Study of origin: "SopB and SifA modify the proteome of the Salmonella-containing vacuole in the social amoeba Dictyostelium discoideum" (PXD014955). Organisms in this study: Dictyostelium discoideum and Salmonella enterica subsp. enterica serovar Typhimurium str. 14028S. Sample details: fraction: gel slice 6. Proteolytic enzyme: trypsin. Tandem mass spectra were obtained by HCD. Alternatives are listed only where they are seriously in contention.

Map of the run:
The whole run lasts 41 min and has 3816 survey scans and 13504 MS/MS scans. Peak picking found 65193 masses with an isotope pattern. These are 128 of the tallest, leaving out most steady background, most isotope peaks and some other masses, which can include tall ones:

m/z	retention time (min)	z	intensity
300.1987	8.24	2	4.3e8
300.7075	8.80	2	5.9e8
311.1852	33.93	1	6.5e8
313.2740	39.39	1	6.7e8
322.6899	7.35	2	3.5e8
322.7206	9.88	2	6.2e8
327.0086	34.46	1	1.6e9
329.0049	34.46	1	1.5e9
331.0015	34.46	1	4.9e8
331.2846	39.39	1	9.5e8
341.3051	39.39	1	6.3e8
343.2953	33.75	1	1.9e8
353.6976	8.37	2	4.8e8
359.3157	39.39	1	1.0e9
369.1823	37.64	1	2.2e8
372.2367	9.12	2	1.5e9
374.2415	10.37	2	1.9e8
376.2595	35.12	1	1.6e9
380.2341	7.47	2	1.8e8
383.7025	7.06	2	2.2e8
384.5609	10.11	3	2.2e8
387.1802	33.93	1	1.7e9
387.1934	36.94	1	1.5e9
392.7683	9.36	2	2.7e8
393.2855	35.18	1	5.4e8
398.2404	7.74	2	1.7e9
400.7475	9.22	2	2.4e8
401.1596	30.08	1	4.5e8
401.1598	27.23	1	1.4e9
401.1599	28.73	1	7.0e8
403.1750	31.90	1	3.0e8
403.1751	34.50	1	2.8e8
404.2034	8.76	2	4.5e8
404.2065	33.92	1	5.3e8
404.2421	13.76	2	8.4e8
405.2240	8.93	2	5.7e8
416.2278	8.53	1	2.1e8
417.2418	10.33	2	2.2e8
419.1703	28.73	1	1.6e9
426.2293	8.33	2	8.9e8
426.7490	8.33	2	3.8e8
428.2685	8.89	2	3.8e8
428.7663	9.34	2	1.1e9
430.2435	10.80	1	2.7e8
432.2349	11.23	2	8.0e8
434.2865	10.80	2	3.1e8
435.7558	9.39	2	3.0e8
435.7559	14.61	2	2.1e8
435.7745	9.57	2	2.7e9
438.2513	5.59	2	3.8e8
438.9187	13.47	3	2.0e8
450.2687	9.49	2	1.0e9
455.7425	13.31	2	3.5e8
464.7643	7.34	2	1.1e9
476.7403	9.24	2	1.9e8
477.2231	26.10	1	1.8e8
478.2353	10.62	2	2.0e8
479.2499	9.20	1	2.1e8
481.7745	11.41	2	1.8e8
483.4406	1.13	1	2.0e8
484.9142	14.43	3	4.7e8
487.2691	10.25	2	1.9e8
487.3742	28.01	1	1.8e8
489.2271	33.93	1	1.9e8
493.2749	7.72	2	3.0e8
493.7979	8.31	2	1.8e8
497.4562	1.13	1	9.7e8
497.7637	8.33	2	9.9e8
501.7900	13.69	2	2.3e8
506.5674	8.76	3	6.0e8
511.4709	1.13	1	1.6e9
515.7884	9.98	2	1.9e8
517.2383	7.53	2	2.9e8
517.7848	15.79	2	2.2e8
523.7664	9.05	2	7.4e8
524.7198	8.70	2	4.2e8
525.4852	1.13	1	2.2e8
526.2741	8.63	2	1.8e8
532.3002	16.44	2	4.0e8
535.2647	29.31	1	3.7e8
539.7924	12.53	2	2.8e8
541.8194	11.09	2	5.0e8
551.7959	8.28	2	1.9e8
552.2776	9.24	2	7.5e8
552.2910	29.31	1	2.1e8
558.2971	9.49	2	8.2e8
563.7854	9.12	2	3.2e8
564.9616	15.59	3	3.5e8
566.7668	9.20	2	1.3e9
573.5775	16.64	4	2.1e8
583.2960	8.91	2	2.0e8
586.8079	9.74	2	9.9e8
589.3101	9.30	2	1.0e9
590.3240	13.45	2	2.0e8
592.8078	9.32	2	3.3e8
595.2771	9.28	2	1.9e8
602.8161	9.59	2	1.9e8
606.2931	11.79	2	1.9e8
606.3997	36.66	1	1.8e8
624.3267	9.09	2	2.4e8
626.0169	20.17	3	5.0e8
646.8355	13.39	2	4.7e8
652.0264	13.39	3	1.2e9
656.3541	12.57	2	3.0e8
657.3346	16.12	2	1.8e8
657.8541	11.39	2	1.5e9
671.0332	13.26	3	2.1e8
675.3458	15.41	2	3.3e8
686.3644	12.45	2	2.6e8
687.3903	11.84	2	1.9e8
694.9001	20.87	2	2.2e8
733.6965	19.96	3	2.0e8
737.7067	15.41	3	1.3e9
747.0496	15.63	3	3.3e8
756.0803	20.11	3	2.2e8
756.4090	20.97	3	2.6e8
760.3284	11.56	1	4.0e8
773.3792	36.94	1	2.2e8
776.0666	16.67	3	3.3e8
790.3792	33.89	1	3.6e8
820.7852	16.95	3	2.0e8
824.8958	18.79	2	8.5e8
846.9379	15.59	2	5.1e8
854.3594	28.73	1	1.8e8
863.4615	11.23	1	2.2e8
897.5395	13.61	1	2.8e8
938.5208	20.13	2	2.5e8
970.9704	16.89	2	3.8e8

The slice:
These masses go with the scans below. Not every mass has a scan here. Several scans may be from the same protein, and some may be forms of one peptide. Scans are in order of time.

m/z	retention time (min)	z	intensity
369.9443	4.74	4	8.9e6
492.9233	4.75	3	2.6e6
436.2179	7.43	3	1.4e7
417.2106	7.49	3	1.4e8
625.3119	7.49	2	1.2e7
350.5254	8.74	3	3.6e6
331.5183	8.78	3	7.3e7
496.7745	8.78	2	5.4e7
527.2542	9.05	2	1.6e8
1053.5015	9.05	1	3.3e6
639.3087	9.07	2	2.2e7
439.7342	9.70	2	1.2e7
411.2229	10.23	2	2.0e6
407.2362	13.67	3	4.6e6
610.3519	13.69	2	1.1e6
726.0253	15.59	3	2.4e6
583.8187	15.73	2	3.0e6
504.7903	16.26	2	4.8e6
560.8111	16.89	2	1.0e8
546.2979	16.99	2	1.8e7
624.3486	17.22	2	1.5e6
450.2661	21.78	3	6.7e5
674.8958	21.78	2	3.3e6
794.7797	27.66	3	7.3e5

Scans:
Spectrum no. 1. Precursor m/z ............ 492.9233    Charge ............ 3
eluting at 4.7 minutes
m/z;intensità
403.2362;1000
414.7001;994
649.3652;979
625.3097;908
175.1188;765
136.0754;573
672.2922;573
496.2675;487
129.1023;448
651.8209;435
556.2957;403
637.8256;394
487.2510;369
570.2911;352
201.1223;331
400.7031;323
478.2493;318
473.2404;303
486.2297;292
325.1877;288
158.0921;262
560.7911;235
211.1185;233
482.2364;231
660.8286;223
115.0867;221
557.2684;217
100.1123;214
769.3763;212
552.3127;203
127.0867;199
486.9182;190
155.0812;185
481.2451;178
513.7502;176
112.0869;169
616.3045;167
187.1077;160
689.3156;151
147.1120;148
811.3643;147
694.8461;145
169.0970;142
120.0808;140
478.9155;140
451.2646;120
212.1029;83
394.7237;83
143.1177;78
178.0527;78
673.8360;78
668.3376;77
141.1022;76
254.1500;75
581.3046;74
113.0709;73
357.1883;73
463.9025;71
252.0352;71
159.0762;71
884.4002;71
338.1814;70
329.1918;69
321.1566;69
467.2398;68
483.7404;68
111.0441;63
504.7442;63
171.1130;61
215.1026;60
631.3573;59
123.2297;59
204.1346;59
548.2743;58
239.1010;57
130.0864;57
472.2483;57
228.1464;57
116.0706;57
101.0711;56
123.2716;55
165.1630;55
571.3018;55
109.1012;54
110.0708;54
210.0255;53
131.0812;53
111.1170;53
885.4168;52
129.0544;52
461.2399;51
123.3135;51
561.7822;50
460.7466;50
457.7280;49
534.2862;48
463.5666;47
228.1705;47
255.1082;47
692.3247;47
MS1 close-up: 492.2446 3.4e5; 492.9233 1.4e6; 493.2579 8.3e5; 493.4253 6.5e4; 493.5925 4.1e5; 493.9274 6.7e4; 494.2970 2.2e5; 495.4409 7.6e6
Sequences that fit:
  AREEADRPTIYR (high, 99%)
Ions assigned:
m/z 112.0869: Imm-R-NH3
m/z 136.0754: Imm-Y
m/z 158.0921: y(1)-NH3
m/z 175.1188: y(1)
m/z 211.1185: b(2)-NH3
m/z 228.1464: b(2)
m/z 321.1566: y(2)-NH3
m/z 325.1877: y(5)++
m/z 329.1918: a(3)
m/z 338.1814: y(2)
m/z 357.1883: b(3)
m/z 394.7237: y(6)-NH3++
m/z 403.2362: y(6)++
m/z 414.7001: b(7)++
m/z 451.2646: y(3)
m/z 460.7466: y(7)++
m/z 486.2297: b(4)
m/z 486.9182: p-H2O+++
m/z 487.2510: p-NH3+++
m/z 496.2675: y(8)++
m/z 504.7442: b(9)-H2O++
m/z 513.7502: b(9)++
m/z 552.3127: y(4)
m/z 557.2684: b(5)
m/z 560.7911: y(9)++
m/z 561.7822: b(10)-NH3++
m/z 570.2911: b(10)++
m/z 616.3045: y(10)-H2O++
m/z 625.3097: y(10)++
m/z 631.3573: y(5)-H2O
m/z 649.3652: y(5)
m/z 651.8209: b(11)++
m/z 672.2922: b(6)
m/z 694.8461: y(11)-NH3++
m/z 811.3643: b(7)-NH3

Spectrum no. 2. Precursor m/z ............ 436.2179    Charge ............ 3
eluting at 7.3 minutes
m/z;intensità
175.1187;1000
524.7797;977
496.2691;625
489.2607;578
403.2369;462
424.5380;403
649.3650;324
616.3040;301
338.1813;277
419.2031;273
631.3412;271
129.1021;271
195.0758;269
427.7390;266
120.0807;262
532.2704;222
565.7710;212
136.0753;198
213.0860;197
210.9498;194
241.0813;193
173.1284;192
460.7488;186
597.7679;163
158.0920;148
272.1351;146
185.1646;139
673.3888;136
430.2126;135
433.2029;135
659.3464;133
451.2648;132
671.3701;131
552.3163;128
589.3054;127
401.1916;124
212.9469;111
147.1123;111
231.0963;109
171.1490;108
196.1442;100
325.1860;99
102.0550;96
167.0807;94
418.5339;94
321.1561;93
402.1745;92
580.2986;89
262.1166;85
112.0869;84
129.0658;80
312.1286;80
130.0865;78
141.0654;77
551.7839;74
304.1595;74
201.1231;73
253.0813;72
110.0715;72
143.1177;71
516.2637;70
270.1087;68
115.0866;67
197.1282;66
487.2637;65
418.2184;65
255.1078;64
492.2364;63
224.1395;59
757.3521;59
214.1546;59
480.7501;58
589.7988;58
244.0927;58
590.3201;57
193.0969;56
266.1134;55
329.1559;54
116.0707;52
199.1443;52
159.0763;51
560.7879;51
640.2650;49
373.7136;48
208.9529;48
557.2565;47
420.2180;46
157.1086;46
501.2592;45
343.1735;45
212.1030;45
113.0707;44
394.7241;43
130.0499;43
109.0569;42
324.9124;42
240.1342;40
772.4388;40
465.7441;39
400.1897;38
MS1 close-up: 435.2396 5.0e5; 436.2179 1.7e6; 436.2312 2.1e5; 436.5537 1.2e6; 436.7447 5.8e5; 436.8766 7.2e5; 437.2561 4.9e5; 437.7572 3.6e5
Compared with scan 1, this peptide measures about 170.12 Da lighter. The peaks in common include that scan's y(1), y(2), y(3), y(4), y(5), y(5)++ and y(6)++.
Sequences that fit:
  EEAD(cam)RPTIYR (low, 55%)
  (cam)-EEADRPTIYR (very low, 15%)
Same sequence; the site is what is uncertain.
Ions assigned (best match):
m/z 102.0550: a(1)
m/z 112.0869: Imm-R-NH3
m/z 136.0753: Imm-Y
m/z 157.1086: y(1)-H2O
m/z 158.0920: y(1)-NH3
m/z 175.1187: y(1)
m/z 231.0963: a(2)
m/z 241.0813: b(2)-H2O
m/z 321.1561: y(2)-NH3
m/z 325.1860: y(5)++
m/z 338.1813: y(2)
m/z 394.7241: y(6)-NH3++
m/z 400.1897: int(AD(cam)R)
m/z 403.2369: y(6)++
m/z 430.2126: p-H2O+++
m/z 451.2648: y(3)
m/z 480.7501: y(7)-NH3++
m/z 489.2607: y(7)++
m/z 516.2637: y(8)-NH3++
m/z 524.7797: y(8)++
m/z 552.3163: y(4)
m/z 580.2986: y(9)-H2O++
m/z 589.3054: y(9)++
m/z 640.2650: b(5)-H2O
m/z 649.3650: y(5)

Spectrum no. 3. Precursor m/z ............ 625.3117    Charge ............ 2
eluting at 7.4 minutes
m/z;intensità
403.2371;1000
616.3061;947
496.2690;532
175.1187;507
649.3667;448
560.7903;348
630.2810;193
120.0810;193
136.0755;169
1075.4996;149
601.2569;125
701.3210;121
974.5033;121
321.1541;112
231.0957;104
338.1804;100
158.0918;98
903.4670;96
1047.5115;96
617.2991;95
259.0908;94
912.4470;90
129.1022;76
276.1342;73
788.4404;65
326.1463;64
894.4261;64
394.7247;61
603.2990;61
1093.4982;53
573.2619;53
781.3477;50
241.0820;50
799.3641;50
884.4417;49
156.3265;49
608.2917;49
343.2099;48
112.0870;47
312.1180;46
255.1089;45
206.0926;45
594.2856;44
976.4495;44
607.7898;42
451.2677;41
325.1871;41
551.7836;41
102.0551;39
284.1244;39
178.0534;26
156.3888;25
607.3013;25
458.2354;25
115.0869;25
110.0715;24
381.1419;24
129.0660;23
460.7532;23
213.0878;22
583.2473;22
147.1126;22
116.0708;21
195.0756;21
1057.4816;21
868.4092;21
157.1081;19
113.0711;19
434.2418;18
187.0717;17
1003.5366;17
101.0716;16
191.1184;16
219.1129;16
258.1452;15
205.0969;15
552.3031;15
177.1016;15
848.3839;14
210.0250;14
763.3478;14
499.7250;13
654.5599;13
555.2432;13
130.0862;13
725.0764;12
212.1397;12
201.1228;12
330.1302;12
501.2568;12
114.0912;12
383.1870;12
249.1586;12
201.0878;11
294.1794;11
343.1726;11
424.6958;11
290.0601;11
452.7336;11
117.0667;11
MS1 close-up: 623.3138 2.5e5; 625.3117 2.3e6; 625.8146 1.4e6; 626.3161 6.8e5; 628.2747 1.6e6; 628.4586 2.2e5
Compared with scan 1, the neutral mass is about 227.14 Da lighter. Shared peaks include that scan's y(3), y(4), y(5), y(5)++, y(6)++, y(7)++, y(8)++ and y(9)++. Shifted by that mass: scan 1's b(4) to 259.0908 (b(2) here), b(5) to 330.1302 (b(3) here).
Sequences that fit:
  EEADRPTIYR (high, 99%)
Ions assigned:
m/z 102.0551: a(1)
m/z 112.0870: Imm-R-NH3
m/z 136.0755: Imm-Y
m/z 157.1081: y(1)-H2O
m/z 158.0918: y(1)-NH3
m/z 175.1187: y(1)
m/z 187.0717: int(AD)
m/z 201.0878: int(EA)
m/z 231.0957: a(2)
m/z 241.0820: b(2)-H2O
m/z 259.0908: b(2)
m/z 312.1180: b(3)-H2O
m/z 321.1541: y(2)-NH3
m/z 325.1871: y(5)++
m/z 330.1302: b(3)
m/z 338.1804: y(2)
m/z 343.1726: int(ADR)
m/z 394.7247: y(6)-NH3++
m/z 403.2371: y(6)++
m/z 434.2418: y(3)-NH3
m/z 451.2677: y(3)
m/z 460.7532: y(7)++
m/z 496.2690: y(8)++
m/z 551.7836: y(9)-H2O++
m/z 552.3031: y(4)
m/z 560.7903: y(9)++
m/z 573.2619: a(5)
m/z 583.2473: b(5)-H2O
m/z 601.2569: b(5)
m/z 616.3061: p-H2O++
m/z 649.3667: y(5)
m/z 781.3477: b(7)-H2O
m/z 788.4404: y(6)-NH3
m/z 799.3641: b(7)
m/z 884.4417: a(8)
m/z 894.4261: b(8)-H2O
m/z 903.4670: y(7)-NH3
m/z 912.4470: b(8)
m/z 974.5033: y(8)-NH3
m/z 1047.5115: a(9)
m/z 1057.4816: b(9)-H2O
m/z 1075.4996: b(9)

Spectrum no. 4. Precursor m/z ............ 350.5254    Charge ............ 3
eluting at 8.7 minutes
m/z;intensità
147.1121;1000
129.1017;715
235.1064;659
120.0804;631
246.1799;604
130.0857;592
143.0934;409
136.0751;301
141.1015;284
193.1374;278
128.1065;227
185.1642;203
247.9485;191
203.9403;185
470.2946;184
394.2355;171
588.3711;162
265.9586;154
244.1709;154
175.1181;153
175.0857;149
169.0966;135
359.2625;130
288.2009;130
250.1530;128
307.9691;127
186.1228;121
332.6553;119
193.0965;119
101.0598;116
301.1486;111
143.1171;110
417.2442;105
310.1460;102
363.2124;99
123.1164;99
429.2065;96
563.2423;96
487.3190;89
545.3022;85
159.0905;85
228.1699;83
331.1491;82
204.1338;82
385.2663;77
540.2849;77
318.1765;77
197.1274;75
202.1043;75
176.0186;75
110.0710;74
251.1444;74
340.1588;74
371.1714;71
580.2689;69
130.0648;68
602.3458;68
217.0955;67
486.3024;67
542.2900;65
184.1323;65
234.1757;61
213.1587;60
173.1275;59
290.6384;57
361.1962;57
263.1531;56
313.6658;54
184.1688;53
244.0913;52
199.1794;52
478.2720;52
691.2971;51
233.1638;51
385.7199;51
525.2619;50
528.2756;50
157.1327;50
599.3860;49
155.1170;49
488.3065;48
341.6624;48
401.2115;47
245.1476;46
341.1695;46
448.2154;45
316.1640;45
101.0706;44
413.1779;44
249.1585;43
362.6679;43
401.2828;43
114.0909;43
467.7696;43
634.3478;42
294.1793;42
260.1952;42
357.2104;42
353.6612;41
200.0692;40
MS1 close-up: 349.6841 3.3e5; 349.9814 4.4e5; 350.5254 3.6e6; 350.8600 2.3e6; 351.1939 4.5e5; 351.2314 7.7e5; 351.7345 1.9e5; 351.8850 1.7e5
Sequences that fit:
  DFK(cam)DQIVK (medium, 70%)
  DFKD(cam)QIVK (very low, 10%)
  (cam)-DFKDQIVK (very low, 5%)
Same sequence; the site is what is uncertain.
Ions assigned (best match):
m/z 101.0706: Imm-Q
m/z 120.0804: Imm-F
m/z 129.1017: y(1)-H2O
m/z 130.0857: y(1)-NH3
m/z 147.1121: y(1)
m/z 228.1699: y(2)-H2O
m/z 235.1064: a(2)
m/z 246.1799: y(2)
m/z 359.2625: y(3)
m/z 385.7199: y(6)-NH3++
m/z 394.2355: y(6)++
m/z 429.2065: int(K(cam)DQ)
m/z 448.2154: b(3)
m/z 467.7696: y(7)++
m/z 470.2946: y(4)-NH3
m/z 487.3190: y(4)
m/z 542.2900: int(K(cam)DQI)
m/z 563.2423: b(4)
m/z 602.3458: y(5)
m/z 691.2971: b(5)

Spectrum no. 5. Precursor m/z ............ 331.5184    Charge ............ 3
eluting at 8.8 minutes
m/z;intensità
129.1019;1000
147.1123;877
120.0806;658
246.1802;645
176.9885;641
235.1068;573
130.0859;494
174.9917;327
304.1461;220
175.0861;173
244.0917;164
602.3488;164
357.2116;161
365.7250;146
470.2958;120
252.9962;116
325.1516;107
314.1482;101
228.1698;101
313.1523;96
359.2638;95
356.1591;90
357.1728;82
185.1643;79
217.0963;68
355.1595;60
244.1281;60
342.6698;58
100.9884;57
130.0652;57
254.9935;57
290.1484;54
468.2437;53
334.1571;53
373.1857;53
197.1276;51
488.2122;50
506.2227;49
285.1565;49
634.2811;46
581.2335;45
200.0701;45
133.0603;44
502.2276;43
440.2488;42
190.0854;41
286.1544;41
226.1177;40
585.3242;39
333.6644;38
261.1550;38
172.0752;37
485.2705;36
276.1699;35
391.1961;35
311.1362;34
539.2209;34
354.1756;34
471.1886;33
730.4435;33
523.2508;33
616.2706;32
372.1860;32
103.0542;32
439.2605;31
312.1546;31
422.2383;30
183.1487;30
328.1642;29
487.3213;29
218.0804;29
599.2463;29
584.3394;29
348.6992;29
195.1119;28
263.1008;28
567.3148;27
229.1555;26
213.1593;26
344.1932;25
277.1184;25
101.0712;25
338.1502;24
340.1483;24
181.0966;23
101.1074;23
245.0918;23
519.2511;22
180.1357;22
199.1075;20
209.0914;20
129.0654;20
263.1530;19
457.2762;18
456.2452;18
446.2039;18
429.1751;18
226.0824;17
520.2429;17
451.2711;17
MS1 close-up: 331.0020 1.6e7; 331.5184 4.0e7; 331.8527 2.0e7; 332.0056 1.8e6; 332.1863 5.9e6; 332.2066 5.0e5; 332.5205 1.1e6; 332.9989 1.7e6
Sequences that fit:
  DFKDQIVK (high, 99%)
Ions assigned:
m/z 101.0712: Imm-Q
m/z 101.1074: Imm-K
m/z 120.0806: Imm-F
m/z 129.1019: y(1)-H2O
m/z 130.0859: y(1)-NH3
m/z 147.1123: y(1)
m/z 180.1357: y(3)++
m/z 185.1643: int(IV-CO)
m/z 213.1593: int(IV)
m/z 228.1698: y(2)-H2O
m/z 229.1555: y(2)-NH3
m/z 235.1068: a(2)
m/z 244.0917: int(DQ)
m/z 244.1281: int(KD)
m/z 245.0918: b(2)-H2O
m/z 246.1802: y(2)
m/z 263.1008: b(2)
m/z 276.1699: int(FK)
m/z 357.1728: int(DQI)
m/z 357.2116: y(6)-NH3++
m/z 359.2638: y(3)
m/z 365.7250: y(6)++
m/z 372.1860: int(KDQ)
m/z 373.1857: b(3)-H2O
m/z 391.1961: b(3)
m/z 439.2605: y(7)++
m/z 456.2452: int(DQIV)
m/z 470.2958: y(4)-NH3
m/z 485.2705: int(KDQI)
m/z 487.3213: y(4)
m/z 488.2122: b(4)-H2O
m/z 506.2227: b(4)
m/z 519.2511: int(FKDQ)
m/z 584.3394: y(5)-H2O
m/z 585.3242: y(5)-NH3
m/z 602.3488: y(5)
m/z 616.2706: b(5)-H2O
m/z 634.2811: b(5)
m/z 730.4435: y(6)

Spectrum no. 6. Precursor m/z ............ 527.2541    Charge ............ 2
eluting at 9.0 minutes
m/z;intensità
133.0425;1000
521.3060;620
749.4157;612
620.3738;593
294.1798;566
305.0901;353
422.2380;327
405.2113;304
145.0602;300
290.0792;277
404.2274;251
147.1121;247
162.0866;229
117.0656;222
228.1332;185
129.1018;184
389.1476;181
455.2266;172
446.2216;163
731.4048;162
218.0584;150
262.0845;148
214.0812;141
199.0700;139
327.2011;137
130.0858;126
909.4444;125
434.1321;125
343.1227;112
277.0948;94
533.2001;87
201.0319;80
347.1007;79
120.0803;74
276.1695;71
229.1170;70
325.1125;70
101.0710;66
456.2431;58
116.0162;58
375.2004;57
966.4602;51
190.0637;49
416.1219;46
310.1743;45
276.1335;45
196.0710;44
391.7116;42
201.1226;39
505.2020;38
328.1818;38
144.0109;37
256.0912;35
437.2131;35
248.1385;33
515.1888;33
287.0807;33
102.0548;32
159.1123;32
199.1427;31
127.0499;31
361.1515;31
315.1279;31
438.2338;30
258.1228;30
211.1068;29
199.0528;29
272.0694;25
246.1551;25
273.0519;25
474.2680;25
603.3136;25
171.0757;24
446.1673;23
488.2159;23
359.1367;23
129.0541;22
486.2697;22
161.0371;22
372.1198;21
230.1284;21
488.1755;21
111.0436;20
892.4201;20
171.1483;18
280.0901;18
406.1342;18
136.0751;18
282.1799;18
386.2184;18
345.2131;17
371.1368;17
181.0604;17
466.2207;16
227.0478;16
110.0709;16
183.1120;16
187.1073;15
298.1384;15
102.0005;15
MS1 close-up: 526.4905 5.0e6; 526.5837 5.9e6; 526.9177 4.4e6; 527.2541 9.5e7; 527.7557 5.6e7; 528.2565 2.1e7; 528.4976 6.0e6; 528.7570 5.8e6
Sequences that fit:
  SGC(cam)EVVQFK (high, 99%)
Ions assigned:
m/z 101.0710: Imm-Q
m/z 102.0548: Imm-E
m/z 117.0656: a(2)
m/z 120.0803: Imm-F
m/z 127.0499: b(2)-H2O
m/z 129.1018: y(1)-H2O
m/z 130.0858: y(1)-NH3
m/z 133.0425: Imm-C(cam)
m/z 145.0602: b(2)
m/z 147.1121: y(1)
m/z 171.1483: int(VV-CO)
m/z 190.0637: int(GC(cam)-CO)
m/z 199.1427: int(VV)
m/z 201.1226: int(EV-CO)
m/z 211.1068: int(EV-H2O)
m/z 218.0584: int(GC(cam))
m/z 228.1332: int(VQ)
m/z 229.1170: int(EV)
m/z 248.1385: int(QF-CO)
m/z 262.0845: int(C(cam)E-CO)
m/z 272.0694: int(C(cam)E-H2O)
m/z 276.1335: int(QF)
m/z 276.1695: y(2)-H2O
m/z 277.0948: a(3)
m/z 287.0807: b(3)-H2O
m/z 290.0792: int(C(cam)E)
m/z 294.1798: y(2)
m/z 305.0901: b(3)
m/z 327.2011: int(VVQ)
m/z 347.1007: int(GC(cam)E)
m/z 371.1368: int(C(cam)EV-H2O)
m/z 375.2004: int(VQF)
m/z 389.1476: int(C(cam)EV)
m/z 404.2274: y(3)-H2O
m/z 405.2113: y(3)-NH3
m/z 406.1342: a(4)
m/z 416.1219: b(4)-H2O
m/z 422.2380: y(3)
m/z 434.1321: b(4)
m/z 446.1673: int(GC(cam)EV)
m/z 446.2216: y(7)-H2O++
m/z 455.2266: y(7)++
m/z 456.2431: int(EVVQ)
m/z 474.2680: int(VVQF)
m/z 488.2159: int(C(cam)EVV)
m/z 505.2020: a(5)
m/z 515.1888: b(5)-H2O
m/z 521.3060: y(4)
m/z 533.2001: b(5)
m/z 620.3738: y(5)
m/z 731.4048: y(6)-H2O
m/z 749.4157: y(6)
m/z 892.4201: y(7)-NH3
m/z 909.4444: y(7)
m/z 966.4602: y(8)

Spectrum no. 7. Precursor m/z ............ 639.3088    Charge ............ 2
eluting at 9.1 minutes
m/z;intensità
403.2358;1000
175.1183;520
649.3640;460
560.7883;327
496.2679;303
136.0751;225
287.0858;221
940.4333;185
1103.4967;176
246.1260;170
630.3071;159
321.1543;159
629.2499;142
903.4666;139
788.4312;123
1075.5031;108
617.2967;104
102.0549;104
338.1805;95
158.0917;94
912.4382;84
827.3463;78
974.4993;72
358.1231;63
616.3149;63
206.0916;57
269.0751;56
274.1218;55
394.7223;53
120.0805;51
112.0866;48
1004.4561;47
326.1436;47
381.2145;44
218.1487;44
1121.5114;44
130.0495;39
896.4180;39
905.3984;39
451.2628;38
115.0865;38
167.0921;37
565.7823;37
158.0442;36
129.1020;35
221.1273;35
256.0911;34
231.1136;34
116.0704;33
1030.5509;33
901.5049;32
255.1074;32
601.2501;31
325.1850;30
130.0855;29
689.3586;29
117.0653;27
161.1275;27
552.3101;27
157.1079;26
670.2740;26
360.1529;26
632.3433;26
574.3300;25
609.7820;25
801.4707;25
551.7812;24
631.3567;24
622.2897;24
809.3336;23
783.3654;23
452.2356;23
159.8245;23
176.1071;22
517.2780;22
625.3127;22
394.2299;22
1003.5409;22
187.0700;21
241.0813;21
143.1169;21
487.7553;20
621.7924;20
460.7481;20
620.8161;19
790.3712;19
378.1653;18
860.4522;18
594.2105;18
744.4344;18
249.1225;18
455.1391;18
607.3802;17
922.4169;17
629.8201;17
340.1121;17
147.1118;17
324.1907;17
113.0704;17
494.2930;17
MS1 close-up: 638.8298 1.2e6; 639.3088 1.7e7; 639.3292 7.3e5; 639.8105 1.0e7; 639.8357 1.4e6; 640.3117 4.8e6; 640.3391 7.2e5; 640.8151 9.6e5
Relative to scan 3, the neutral mass is about 27.99 Da heavier. The peaks in common include scan 3's y(3), y(4), y(5), y(5)++, y(6)++, y(7)++, y(8)++ and y(9)++. Moved by the same mass: scan 3's b(2) to 287.0858, b(3) to 358.1231, b(5) to 629.2499, b(7) to 827.3463, b(8) to 940.4333.
Sequences that fit:
  (fo)-EEADRPTIYR (fairly high, 85%)
Ions assigned:
m/z 102.0549: Imm-E
m/z 112.0866: Imm-R-NH3
m/z 130.0495: a(1)
m/z 136.0751: Imm-Y
m/z 157.1079: y(1)-H2O
m/z 158.0442: b(1)
m/z 158.0917: y(1)-NH3
m/z 175.1183: y(1)
m/z 187.0700: int(AD)
m/z 269.0751: b(2)-H2O
m/z 287.0858: b(2)
m/z 321.1543: y(2)-NH3
m/z 325.1850: y(5)++
m/z 338.1805: y(2)
m/z 340.1121: b(3)-H2O
m/z 358.1231: b(3)
m/z 394.2299: y(6)-H2O++
m/z 394.7223: y(6)-NH3++
m/z 403.2358: y(6)++
m/z 451.2628: y(3)
m/z 452.2356: y(7)-NH3++
m/z 455.1391: b(4)-H2O
m/z 460.7481: y(7)++
m/z 487.7553: y(8)-NH3++
m/z 496.2679: y(8)++
m/z 551.7812: y(9)-H2O++
m/z 552.3101: y(4)
m/z 560.7883: y(9)++
m/z 629.2499: b(5)
m/z 630.3071: p-H2O++
m/z 631.3567: y(5)-H2O
m/z 632.3433: y(5)-NH3
m/z 649.3640: y(5)
m/z 788.4312: y(6)-NH3
m/z 809.3336: b(7)-H2O
m/z 827.3463: b(7)
m/z 903.4666: y(7)-NH3
m/z 912.4382: a(8)
m/z 922.4169: b(8)-H2O
m/z 940.4333: b(8)
m/z 974.4993: y(8)-NH3
m/z 1075.5031: a(9)
m/z 1103.4967: b(9)

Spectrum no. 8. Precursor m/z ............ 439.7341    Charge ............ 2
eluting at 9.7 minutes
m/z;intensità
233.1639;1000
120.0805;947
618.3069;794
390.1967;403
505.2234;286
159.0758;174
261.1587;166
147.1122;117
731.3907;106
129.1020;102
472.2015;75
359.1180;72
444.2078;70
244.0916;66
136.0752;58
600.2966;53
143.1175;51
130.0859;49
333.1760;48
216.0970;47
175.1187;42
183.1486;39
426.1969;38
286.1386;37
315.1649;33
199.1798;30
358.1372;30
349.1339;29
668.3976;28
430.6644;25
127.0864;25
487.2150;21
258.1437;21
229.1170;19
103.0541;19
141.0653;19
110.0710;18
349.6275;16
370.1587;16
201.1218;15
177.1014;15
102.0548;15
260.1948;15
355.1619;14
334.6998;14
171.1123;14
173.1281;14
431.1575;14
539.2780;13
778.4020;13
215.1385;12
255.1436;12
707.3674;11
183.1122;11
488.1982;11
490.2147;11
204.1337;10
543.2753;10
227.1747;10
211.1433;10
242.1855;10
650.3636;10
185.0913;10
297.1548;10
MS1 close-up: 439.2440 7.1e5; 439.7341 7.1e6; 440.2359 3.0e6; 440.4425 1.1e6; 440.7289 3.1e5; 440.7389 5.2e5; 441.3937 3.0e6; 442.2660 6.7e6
Sequences that fit:
  FIIDGE(cam)K (medium, 65%)
  FIID(cam)GEK (very low, 10%)
Same sequence; the site is what is uncertain.
Ions assigned (best match):
m/z 120.0805: Imm-F
m/z 129.1020: y(1)-H2O
m/z 130.0859: y(1)-NH3
m/z 147.1122: y(1)
m/z 199.1798: int(II-CO)
m/z 201.1218: int(ID-CO)
m/z 216.0970: int(GE(cam)-CO)
m/z 227.1747: int(II)
m/z 229.1170: int(ID)
m/z 233.1639: a(2)
m/z 244.0916: int(GE(cam))
m/z 261.1587: b(2)
m/z 286.1386: int(IDG)
m/z 315.1649: y(2)-H2O
m/z 333.1760: y(2)
m/z 359.1180: int(DGE(cam))
m/z 390.1967: y(3)
m/z 472.2015: int(IDGE(cam))
m/z 487.2150: y(4)-H2O
m/z 488.1982: y(4)-NH3
m/z 505.2234: y(4)
m/z 600.2966: y(5)-H2O
m/z 618.3069: y(5)
m/z 731.3907: y(6)

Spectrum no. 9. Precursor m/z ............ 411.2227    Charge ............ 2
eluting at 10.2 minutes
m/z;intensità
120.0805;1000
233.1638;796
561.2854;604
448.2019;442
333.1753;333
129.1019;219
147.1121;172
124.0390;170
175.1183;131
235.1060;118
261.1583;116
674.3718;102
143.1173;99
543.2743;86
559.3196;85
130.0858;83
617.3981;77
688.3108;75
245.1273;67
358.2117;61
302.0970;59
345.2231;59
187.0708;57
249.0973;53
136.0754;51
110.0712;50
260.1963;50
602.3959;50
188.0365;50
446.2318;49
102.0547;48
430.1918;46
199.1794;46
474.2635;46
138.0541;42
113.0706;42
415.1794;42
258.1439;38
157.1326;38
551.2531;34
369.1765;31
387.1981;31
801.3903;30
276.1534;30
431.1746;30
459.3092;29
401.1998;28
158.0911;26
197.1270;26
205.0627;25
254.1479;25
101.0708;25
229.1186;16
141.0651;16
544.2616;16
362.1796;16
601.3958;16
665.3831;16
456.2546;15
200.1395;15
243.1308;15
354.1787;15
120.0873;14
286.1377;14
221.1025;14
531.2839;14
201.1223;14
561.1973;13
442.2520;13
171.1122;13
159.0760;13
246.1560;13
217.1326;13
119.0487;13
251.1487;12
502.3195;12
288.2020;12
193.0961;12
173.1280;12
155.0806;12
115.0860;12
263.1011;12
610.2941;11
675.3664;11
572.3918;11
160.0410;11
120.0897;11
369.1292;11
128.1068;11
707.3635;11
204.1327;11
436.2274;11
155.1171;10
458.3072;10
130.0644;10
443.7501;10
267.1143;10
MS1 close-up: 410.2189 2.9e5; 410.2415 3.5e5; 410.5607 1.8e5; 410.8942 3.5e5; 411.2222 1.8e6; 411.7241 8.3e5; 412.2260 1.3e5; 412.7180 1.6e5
Sequences that fit:
  FIIDGEK (high, 98%)
Ions assigned:
m/z 102.0547: Imm-E
m/z 120.0805: Imm-F
m/z 129.1019: y(1)-H2O
m/z 130.0858: y(1)-NH3
m/z 147.1121: y(1)
m/z 159.0760: int(GE-CO)
m/z 187.0708: int(GE)
m/z 201.1223: int(ID-CO)
m/z 229.1186: int(ID)
m/z 233.1638: a(2)
m/z 258.1439: y(2)-H2O
m/z 261.1583: b(2)
m/z 276.1534: y(2)
m/z 286.1377: int(IDG)
m/z 302.0970: int(DGE)
m/z 333.1753: y(3)
m/z 415.1794: int(IDGE)
m/z 430.1918: y(4)-H2O
m/z 431.1746: y(4)-NH3
m/z 448.2019: y(4)
m/z 543.2743: y(5)-H2O
m/z 544.2616: y(5)-NH3
m/z 561.2854: y(5)
m/z 674.3718: y(6)

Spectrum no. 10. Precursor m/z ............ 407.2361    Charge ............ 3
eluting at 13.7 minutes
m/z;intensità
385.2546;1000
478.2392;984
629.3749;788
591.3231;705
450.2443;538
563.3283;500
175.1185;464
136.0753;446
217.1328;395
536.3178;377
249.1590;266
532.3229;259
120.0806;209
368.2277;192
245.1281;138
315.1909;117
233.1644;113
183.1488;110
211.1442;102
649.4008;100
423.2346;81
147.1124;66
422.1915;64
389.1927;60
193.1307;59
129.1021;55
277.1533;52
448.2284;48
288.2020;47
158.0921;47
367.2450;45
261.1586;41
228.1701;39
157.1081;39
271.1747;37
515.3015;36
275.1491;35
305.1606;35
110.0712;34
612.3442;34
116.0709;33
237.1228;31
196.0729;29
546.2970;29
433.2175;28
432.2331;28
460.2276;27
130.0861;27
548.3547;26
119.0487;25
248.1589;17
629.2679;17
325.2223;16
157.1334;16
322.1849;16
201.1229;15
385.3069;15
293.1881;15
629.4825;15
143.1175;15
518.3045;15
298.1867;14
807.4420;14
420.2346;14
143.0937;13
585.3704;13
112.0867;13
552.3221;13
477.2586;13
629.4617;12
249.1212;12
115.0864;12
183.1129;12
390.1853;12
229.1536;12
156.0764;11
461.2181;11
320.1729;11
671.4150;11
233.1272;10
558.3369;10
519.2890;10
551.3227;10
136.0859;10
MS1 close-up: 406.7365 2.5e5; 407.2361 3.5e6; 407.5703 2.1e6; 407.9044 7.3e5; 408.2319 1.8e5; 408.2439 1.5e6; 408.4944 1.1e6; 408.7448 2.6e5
Sequences that fit:
  RYSALPFPLR (high, 99%)
Ions assigned:
m/z 112.0867: Imm-R-NH3
m/z 120.0806: Imm-F
m/z 136.0753: Imm-Y
m/z 157.1081: y(1)-H2O
m/z 158.0921: y(1)-NH3
m/z 175.1185: y(1)
m/z 183.1488: int(LP-CO)
m/z 193.1307: y(3)++
m/z 211.1442: int(LP)
m/z 217.1328: int(PF-CO)
m/z 245.1281: int(PF)
m/z 271.1747: y(2)-NH3
m/z 288.2020: y(2)
m/z 315.1909: y(5)++
m/z 320.1729: b(2)
m/z 367.2450: y(3)-H2O
m/z 368.2277: y(3)-NH3
m/z 385.2546: y(3)
m/z 389.1927: b(3)-H2O
m/z 450.2443: a(4)
m/z 460.2276: b(4)-H2O
m/z 478.2392: b(4)
m/z 515.3015: y(4)-NH3
m/z 532.3229: y(4)
m/z 563.3283: a(5)
m/z 591.3231: b(5)
m/z 612.3442: y(5)-NH3
m/z 629.3749: y(5)

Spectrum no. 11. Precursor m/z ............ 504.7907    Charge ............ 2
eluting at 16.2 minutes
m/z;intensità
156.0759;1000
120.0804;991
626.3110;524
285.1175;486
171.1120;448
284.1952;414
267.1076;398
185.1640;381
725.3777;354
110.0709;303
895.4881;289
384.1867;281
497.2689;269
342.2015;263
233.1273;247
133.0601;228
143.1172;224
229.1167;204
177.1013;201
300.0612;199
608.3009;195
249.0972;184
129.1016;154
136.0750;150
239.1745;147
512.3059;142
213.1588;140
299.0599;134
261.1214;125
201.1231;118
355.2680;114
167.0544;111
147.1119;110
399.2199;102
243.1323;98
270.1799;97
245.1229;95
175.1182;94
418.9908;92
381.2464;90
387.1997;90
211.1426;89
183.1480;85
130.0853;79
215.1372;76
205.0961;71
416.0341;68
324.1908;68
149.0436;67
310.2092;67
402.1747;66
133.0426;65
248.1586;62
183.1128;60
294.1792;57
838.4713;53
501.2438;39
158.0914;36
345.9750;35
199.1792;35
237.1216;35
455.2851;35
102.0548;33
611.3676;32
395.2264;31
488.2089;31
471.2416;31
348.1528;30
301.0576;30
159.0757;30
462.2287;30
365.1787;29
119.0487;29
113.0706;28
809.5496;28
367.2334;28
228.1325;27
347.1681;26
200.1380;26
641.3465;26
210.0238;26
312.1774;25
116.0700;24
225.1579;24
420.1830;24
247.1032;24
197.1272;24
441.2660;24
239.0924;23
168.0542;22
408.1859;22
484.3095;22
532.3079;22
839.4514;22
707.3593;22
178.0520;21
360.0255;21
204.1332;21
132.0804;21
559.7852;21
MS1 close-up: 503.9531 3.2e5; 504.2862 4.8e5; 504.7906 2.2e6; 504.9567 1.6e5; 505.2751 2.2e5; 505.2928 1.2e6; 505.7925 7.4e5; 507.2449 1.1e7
Sequences that fit:
  LGLVELVEH (high, 99%)
Ions assigned:
m/z 102.0548: Imm-E
m/z 110.0709: Imm-H
m/z 143.1172: a(2)
m/z 156.0759: y(1)
m/z 171.1120: b(2)
m/z 185.1640: int(LV-CO)
m/z 201.1231: int(VE-CO)
m/z 213.1588: int(LV)
m/z 215.1372: int(EL-CO)
m/z 229.1167: int(VE)
m/z 243.1323: int(EL)
m/z 267.1076: y(2)-H2O
m/z 270.1799: int(GLV)
m/z 284.1952: b(3)
m/z 285.1175: y(2)
m/z 324.1908: int(LVE-H2O)
m/z 342.2015: int(LVE)
m/z 384.1867: y(3)
m/z 399.2199: int(GLVE)
m/z 441.2660: int(VELV)
m/z 455.2851: int(LVEL)
m/z 471.2416: int(ELVE)
m/z 484.3095: a(5)
m/z 497.2689: y(4)
m/z 512.3059: b(5)
m/z 608.3009: y(5)-H2O
m/z 626.3110: y(5)
m/z 725.3777: y(6)
m/z 895.4881: y(8)

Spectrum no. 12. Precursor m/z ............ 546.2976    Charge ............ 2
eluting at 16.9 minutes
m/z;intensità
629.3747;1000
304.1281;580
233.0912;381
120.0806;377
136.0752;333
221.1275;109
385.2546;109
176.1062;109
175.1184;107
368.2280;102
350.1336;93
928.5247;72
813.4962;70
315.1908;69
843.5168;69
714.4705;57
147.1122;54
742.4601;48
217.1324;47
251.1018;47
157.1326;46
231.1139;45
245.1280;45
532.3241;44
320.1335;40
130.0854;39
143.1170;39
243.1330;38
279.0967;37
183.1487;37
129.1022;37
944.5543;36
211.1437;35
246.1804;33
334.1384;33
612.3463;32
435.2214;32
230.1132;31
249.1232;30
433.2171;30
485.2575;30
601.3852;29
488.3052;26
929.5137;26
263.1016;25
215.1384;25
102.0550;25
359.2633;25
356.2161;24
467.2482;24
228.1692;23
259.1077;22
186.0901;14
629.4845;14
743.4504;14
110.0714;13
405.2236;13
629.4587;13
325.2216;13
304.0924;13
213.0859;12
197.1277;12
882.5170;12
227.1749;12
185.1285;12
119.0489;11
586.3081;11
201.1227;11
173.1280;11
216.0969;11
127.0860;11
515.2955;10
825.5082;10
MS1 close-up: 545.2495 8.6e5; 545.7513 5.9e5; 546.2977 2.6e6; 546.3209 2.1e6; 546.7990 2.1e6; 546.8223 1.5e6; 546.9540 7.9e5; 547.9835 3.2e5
Compared with scan 10, the neutral mass is about 128.11 Da lighter. Recurring here: that scan's y(1), y(3), y(4), y(5) and y(5)++. Shifted by that mass: that scan's b(4) to 350.1336 (b(3) here).
Sequences that fit:
  (fo)-YSALPFPLR (medium, 70%)
  YS(fo)ALPFPLR (very low, 20%)
Same sequence; the site is what is uncertain.
Ions assigned (best match):
m/z 120.0806: Imm-F
m/z 136.0752: Imm-Y
m/z 157.1326: int(AL-CO)
m/z 175.1184: y(1)
m/z 183.1487: int(LP-CO)
m/z 185.1285: int(AL)
m/z 211.1437: int(LP)
m/z 217.1324: int(PF-CO)
m/z 245.1280: int(PF)
m/z 251.1018: a(2)
m/z 279.0967: b(2)
m/z 315.1908: y(5)++
m/z 350.1336: b(3)
m/z 368.2280: y(3)-NH3
m/z 385.2546: y(3)
m/z 515.2955: y(4)-NH3
m/z 532.3241: y(4)
m/z 612.3463: y(5)-NH3
m/z 629.3747: y(5)
m/z 742.4601: y(6)
m/z 813.4962: y(7)
m/z 882.5170: y(8)-H2O

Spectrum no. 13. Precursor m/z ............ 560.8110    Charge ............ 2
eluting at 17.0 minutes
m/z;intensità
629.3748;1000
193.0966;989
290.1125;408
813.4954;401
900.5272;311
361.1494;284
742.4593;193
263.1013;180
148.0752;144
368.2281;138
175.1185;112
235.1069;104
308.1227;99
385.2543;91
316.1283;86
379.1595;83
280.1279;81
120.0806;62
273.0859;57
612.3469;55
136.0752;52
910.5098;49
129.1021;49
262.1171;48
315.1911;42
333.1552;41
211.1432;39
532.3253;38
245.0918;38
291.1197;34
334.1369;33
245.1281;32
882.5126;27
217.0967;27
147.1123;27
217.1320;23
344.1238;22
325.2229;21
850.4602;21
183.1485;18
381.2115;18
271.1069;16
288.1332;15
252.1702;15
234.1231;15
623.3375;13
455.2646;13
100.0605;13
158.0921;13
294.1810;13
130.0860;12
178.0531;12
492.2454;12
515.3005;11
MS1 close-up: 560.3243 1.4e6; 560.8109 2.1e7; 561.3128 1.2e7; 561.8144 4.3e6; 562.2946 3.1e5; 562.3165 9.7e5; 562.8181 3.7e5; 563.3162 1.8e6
Compared with scan 10, this peptide measures about 99.08 Da lighter. Recurring here: scan 10's y(1), y(3), y(4), y(5) and y(5)++. Moved by the same mass: that scan's b(4) to 379.1595 (b(3) here), b(5) to 492.2454 (b(4) here).
Sequences that fit:
  (cam)-YSALPFPLR (fairly high, 90%)
Ions assigned:
m/z 120.0806: Imm-F
m/z 136.0752: Imm-Y
m/z 158.0921: y(1)-NH3
m/z 175.1185: y(1)
m/z 183.1485: int(LP-CO)
m/z 193.0966: a(1)
m/z 211.1432: int(LP)
m/z 217.1320: int(PF-CO)
m/z 245.1281: int(PF)
m/z 280.1279: a(2)
m/z 290.1125: b(2)-H2O
m/z 308.1227: b(2)
m/z 315.1911: y(5)++
m/z 361.1494: b(3)-H2O
m/z 368.2281: y(3)-NH3
m/z 379.1595: b(3)
m/z 385.2543: y(3)
m/z 455.2646: int(LPFP)
m/z 492.2454: b(4)
m/z 515.3005: y(4)-NH3
m/z 532.3253: y(4)
m/z 612.3469: y(5)-NH3
m/z 629.3748: y(5)
m/z 742.4593: y(6)
m/z 813.4954: y(7)
m/z 882.5126: y(8)-H2O
m/z 900.5272: y(8)

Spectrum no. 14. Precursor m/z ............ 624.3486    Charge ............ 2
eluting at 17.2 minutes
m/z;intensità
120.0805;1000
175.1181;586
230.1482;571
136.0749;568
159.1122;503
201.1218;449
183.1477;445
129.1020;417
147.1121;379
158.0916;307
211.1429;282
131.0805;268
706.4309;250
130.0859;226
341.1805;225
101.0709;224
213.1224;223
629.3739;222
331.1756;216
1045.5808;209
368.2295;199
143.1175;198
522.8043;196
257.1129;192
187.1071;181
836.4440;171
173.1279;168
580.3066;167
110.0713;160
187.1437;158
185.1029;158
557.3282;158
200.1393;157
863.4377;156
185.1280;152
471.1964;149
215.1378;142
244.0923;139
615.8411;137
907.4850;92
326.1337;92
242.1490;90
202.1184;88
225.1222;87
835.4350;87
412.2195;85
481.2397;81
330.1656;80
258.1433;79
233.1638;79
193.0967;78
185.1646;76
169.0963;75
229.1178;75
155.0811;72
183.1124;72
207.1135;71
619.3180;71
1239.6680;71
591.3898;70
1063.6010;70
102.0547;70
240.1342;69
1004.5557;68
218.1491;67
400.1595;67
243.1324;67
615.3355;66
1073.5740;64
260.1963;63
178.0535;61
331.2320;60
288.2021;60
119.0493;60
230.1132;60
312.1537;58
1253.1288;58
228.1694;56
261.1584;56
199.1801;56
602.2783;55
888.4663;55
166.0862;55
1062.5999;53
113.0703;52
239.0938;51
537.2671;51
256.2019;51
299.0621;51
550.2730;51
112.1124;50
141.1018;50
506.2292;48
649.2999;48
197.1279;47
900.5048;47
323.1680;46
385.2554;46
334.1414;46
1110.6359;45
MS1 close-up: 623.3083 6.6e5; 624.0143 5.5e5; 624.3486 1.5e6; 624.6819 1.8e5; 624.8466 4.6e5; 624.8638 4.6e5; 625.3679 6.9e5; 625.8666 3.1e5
Against scan 10, this peptide measures about 28.00 Da heavier. Recurring here: that scan's y(1), y(2), y(3) and y(5). Shifted by that mass: that scan's b(4) to 506.2292, b(5) to 619.3180.
Sequences that fit:
  (fo)-RYSALPFPLR (medium, 70%)
Ions assigned:
m/z 120.0805: Imm-F
m/z 136.0749: Imm-Y
m/z 158.0916: y(1)-NH3
m/z 175.1181: y(1)
m/z 185.1029: b(1)
m/z 288.2021: y(2)
m/z 368.2295: y(3)-NH3
m/z 385.2554: y(3)
m/z 506.2292: b(4)
m/z 615.3355: p-H2O++
m/z 619.3180: b(5)
m/z 629.3739: y(5)
m/z 863.4377: b(7)
m/z 1045.5808: y(9)-H2O
m/z 1073.5740: b(9)

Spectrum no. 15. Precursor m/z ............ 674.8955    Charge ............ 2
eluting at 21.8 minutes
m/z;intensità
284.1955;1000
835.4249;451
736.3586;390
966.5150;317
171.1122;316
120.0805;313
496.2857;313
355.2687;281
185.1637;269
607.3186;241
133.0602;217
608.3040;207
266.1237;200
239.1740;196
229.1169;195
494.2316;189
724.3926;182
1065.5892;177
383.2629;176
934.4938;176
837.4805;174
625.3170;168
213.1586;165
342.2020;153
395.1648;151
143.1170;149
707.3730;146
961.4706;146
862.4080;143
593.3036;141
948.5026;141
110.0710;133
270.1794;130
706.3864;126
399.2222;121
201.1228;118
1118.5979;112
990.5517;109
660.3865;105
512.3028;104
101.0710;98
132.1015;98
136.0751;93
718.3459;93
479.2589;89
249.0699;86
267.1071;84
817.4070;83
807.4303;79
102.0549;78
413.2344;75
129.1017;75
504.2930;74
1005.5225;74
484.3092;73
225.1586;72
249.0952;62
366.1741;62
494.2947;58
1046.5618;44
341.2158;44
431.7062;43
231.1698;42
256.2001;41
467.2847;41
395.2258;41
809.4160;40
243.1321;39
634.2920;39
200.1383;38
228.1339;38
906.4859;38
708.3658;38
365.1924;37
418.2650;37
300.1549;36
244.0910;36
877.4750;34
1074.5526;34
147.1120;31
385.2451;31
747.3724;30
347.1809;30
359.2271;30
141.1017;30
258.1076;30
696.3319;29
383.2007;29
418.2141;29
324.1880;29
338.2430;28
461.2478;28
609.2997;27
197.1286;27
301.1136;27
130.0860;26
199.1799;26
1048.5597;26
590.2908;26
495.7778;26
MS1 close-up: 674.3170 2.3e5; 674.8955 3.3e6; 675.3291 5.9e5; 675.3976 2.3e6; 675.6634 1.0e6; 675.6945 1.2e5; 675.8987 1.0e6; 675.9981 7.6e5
Compared with scan 11, the neutral mass is about 340.21 Da heavier. The peaks in common include scan 11's b(2), b(3) and b(5). Shifted by that mass: scan 11's y(1) to 496.2857 (y(4) here), y(3) to 724.3926 (y(6) here), y(4) to 837.4805 (y(7) here), y(5) to 966.5150 (y(8) here), y(6) to 1065.5892 (y(9) here).
Sequences that fit:
  LGLVELVEHQVL (high, 99%)
Ions assigned:
m/z 101.0710: Imm-Q
m/z 102.0549: Imm-E
m/z 110.0710: Imm-H
m/z 132.1015: y(1)
m/z 143.1170: a(2)
m/z 171.1122: b(2)
m/z 200.1383: int(QV-CO)
m/z 201.1228: int(VE-CO)
m/z 213.1586: y(2)-H2O
m/z 228.1339: int(QV)
m/z 229.1169: int(VE)
m/z 231.1698: y(2)
m/z 243.1321: int(EL)
m/z 249.0952: int(EH-H2O)
m/z 256.2001: a(3)
m/z 266.1237: int(HQ)
m/z 267.1071: int(EH)
m/z 270.1794: int(GLV)
m/z 284.1955: b(3)
m/z 341.2158: y(3)-H2O
m/z 342.2020: y(3)-NH3
m/z 355.2687: a(4)
m/z 359.2271: y(3)
m/z 365.1924: int(HQV)
m/z 366.1741: int(VEH)
m/z 383.2629: b(4)
m/z 395.1648: int(EHQ)
m/z 399.2222: int(GLVE)
m/z 479.2589: y(4)-NH3
m/z 484.3092: a(5)
m/z 494.2316: int(VEHQ)
m/z 494.2947: b(5)-H2O
m/z 495.7778: b(9)++
m/z 496.2857: y(4)
m/z 512.3028: b(5)
m/z 607.3186: y(5)-H2O
m/z 608.3040: y(5)-NH3
m/z 706.3864: y(6)-H2O
m/z 707.3730: y(6)-NH3
m/z 724.3926: y(6)
m/z 837.4805: y(7)
m/z 948.5026: y(8)-H2O
m/z 966.5150: y(8)
m/z 990.5517: b(9)
m/z 1048.5597: y(9)-NH3
m/z 1065.5892: y(9)

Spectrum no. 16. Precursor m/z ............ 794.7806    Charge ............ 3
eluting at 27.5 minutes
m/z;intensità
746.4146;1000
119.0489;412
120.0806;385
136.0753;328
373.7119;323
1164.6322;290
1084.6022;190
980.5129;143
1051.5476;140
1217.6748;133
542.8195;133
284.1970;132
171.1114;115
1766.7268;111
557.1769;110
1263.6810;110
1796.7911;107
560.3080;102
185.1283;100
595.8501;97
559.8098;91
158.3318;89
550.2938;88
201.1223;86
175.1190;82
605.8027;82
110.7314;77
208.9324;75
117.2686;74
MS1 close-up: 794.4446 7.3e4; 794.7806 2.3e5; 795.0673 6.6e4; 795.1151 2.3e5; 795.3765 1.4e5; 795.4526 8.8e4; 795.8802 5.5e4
Sequences that fit:
  LGLVELVEHQVLAAYPVLFDR as its M+1 isotope (fairly high, 90%)
Ions assigned:
m/z 120.0806: Imm-F
m/z 136.0753: Imm-Y
m/z 171.1114: b(2)
m/z 175.1190: y(1)
m/z 185.1283: int(LA)
m/z 284.1970: b(3)
m/z 373.7119: y(6)++
m/z 550.2938: y(4)
m/z 559.8098: b(10)++
m/z 560.3080: b(10)++ iso1
m/z 746.4146: y(6)
m/z 980.5129: y(8)
m/z 1051.5476: y(9)
m/z 1164.6322: y(10)
m/z 1217.6748: b(11)

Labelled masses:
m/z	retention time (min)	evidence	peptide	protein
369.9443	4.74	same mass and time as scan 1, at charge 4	AREEADRPTIYR	prlA
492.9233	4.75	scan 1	AREEADRPTIYR	prlA
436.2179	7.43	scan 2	EEAD(cam)RPTIYR (uncertain)	prlA, if the peptide is right
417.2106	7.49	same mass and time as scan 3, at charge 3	EEADRPTIYR	prlA
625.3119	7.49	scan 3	EEADRPTIYR	prlA
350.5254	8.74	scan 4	DFK(cam)DQIVK (site uncertain)	prlA
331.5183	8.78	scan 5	DFKDQIVK	prlA
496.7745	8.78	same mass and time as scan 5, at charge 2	DFKDQIVK	prlA
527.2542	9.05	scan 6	SGC(cam)EVVQFK	prlA
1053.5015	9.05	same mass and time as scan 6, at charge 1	SGC(cam)EVVQFK	prlA
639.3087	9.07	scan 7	(fo)-EEADRPTIYR	prlA
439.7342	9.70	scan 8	FIIDGE(cam)K (uncertain)	prlA, if the peptide is right
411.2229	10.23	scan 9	FIIDGEK	prlA
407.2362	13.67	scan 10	RYSALPFPLR	prlA
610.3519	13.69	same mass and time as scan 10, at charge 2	RYSALPFPLR	prlA
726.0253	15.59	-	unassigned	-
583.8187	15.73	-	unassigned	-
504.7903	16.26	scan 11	LGLVELVEH	prlA
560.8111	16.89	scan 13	(cam)-YSALPFPLR	prlA
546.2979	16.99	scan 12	(fo)-YSALPFPLR (site uncertain)	prlA
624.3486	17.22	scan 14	(fo)-RYSALPFPLR (uncertain)	prlA, if the peptide is right
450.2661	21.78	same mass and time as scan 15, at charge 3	LGLVELVEHQVL	prlA
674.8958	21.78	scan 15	LGLVELVEHQVL	prlA
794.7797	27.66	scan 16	LGLVELVEHQVLAAYPVLFDR as its M+1 isotope	prlA

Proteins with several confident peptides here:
- Scans 1, 3, 4, 5, 6, 7, 9, 10, 11, 12, 13, 15 and 16: 10 peptides of Proliferation-associated protein A (prlA, Q1ZXG4). These scans cover residues 199-205, 241-252, 268-285 and 294-323 of its 385 residues. Scans 2, 8 and 14 may belong here too.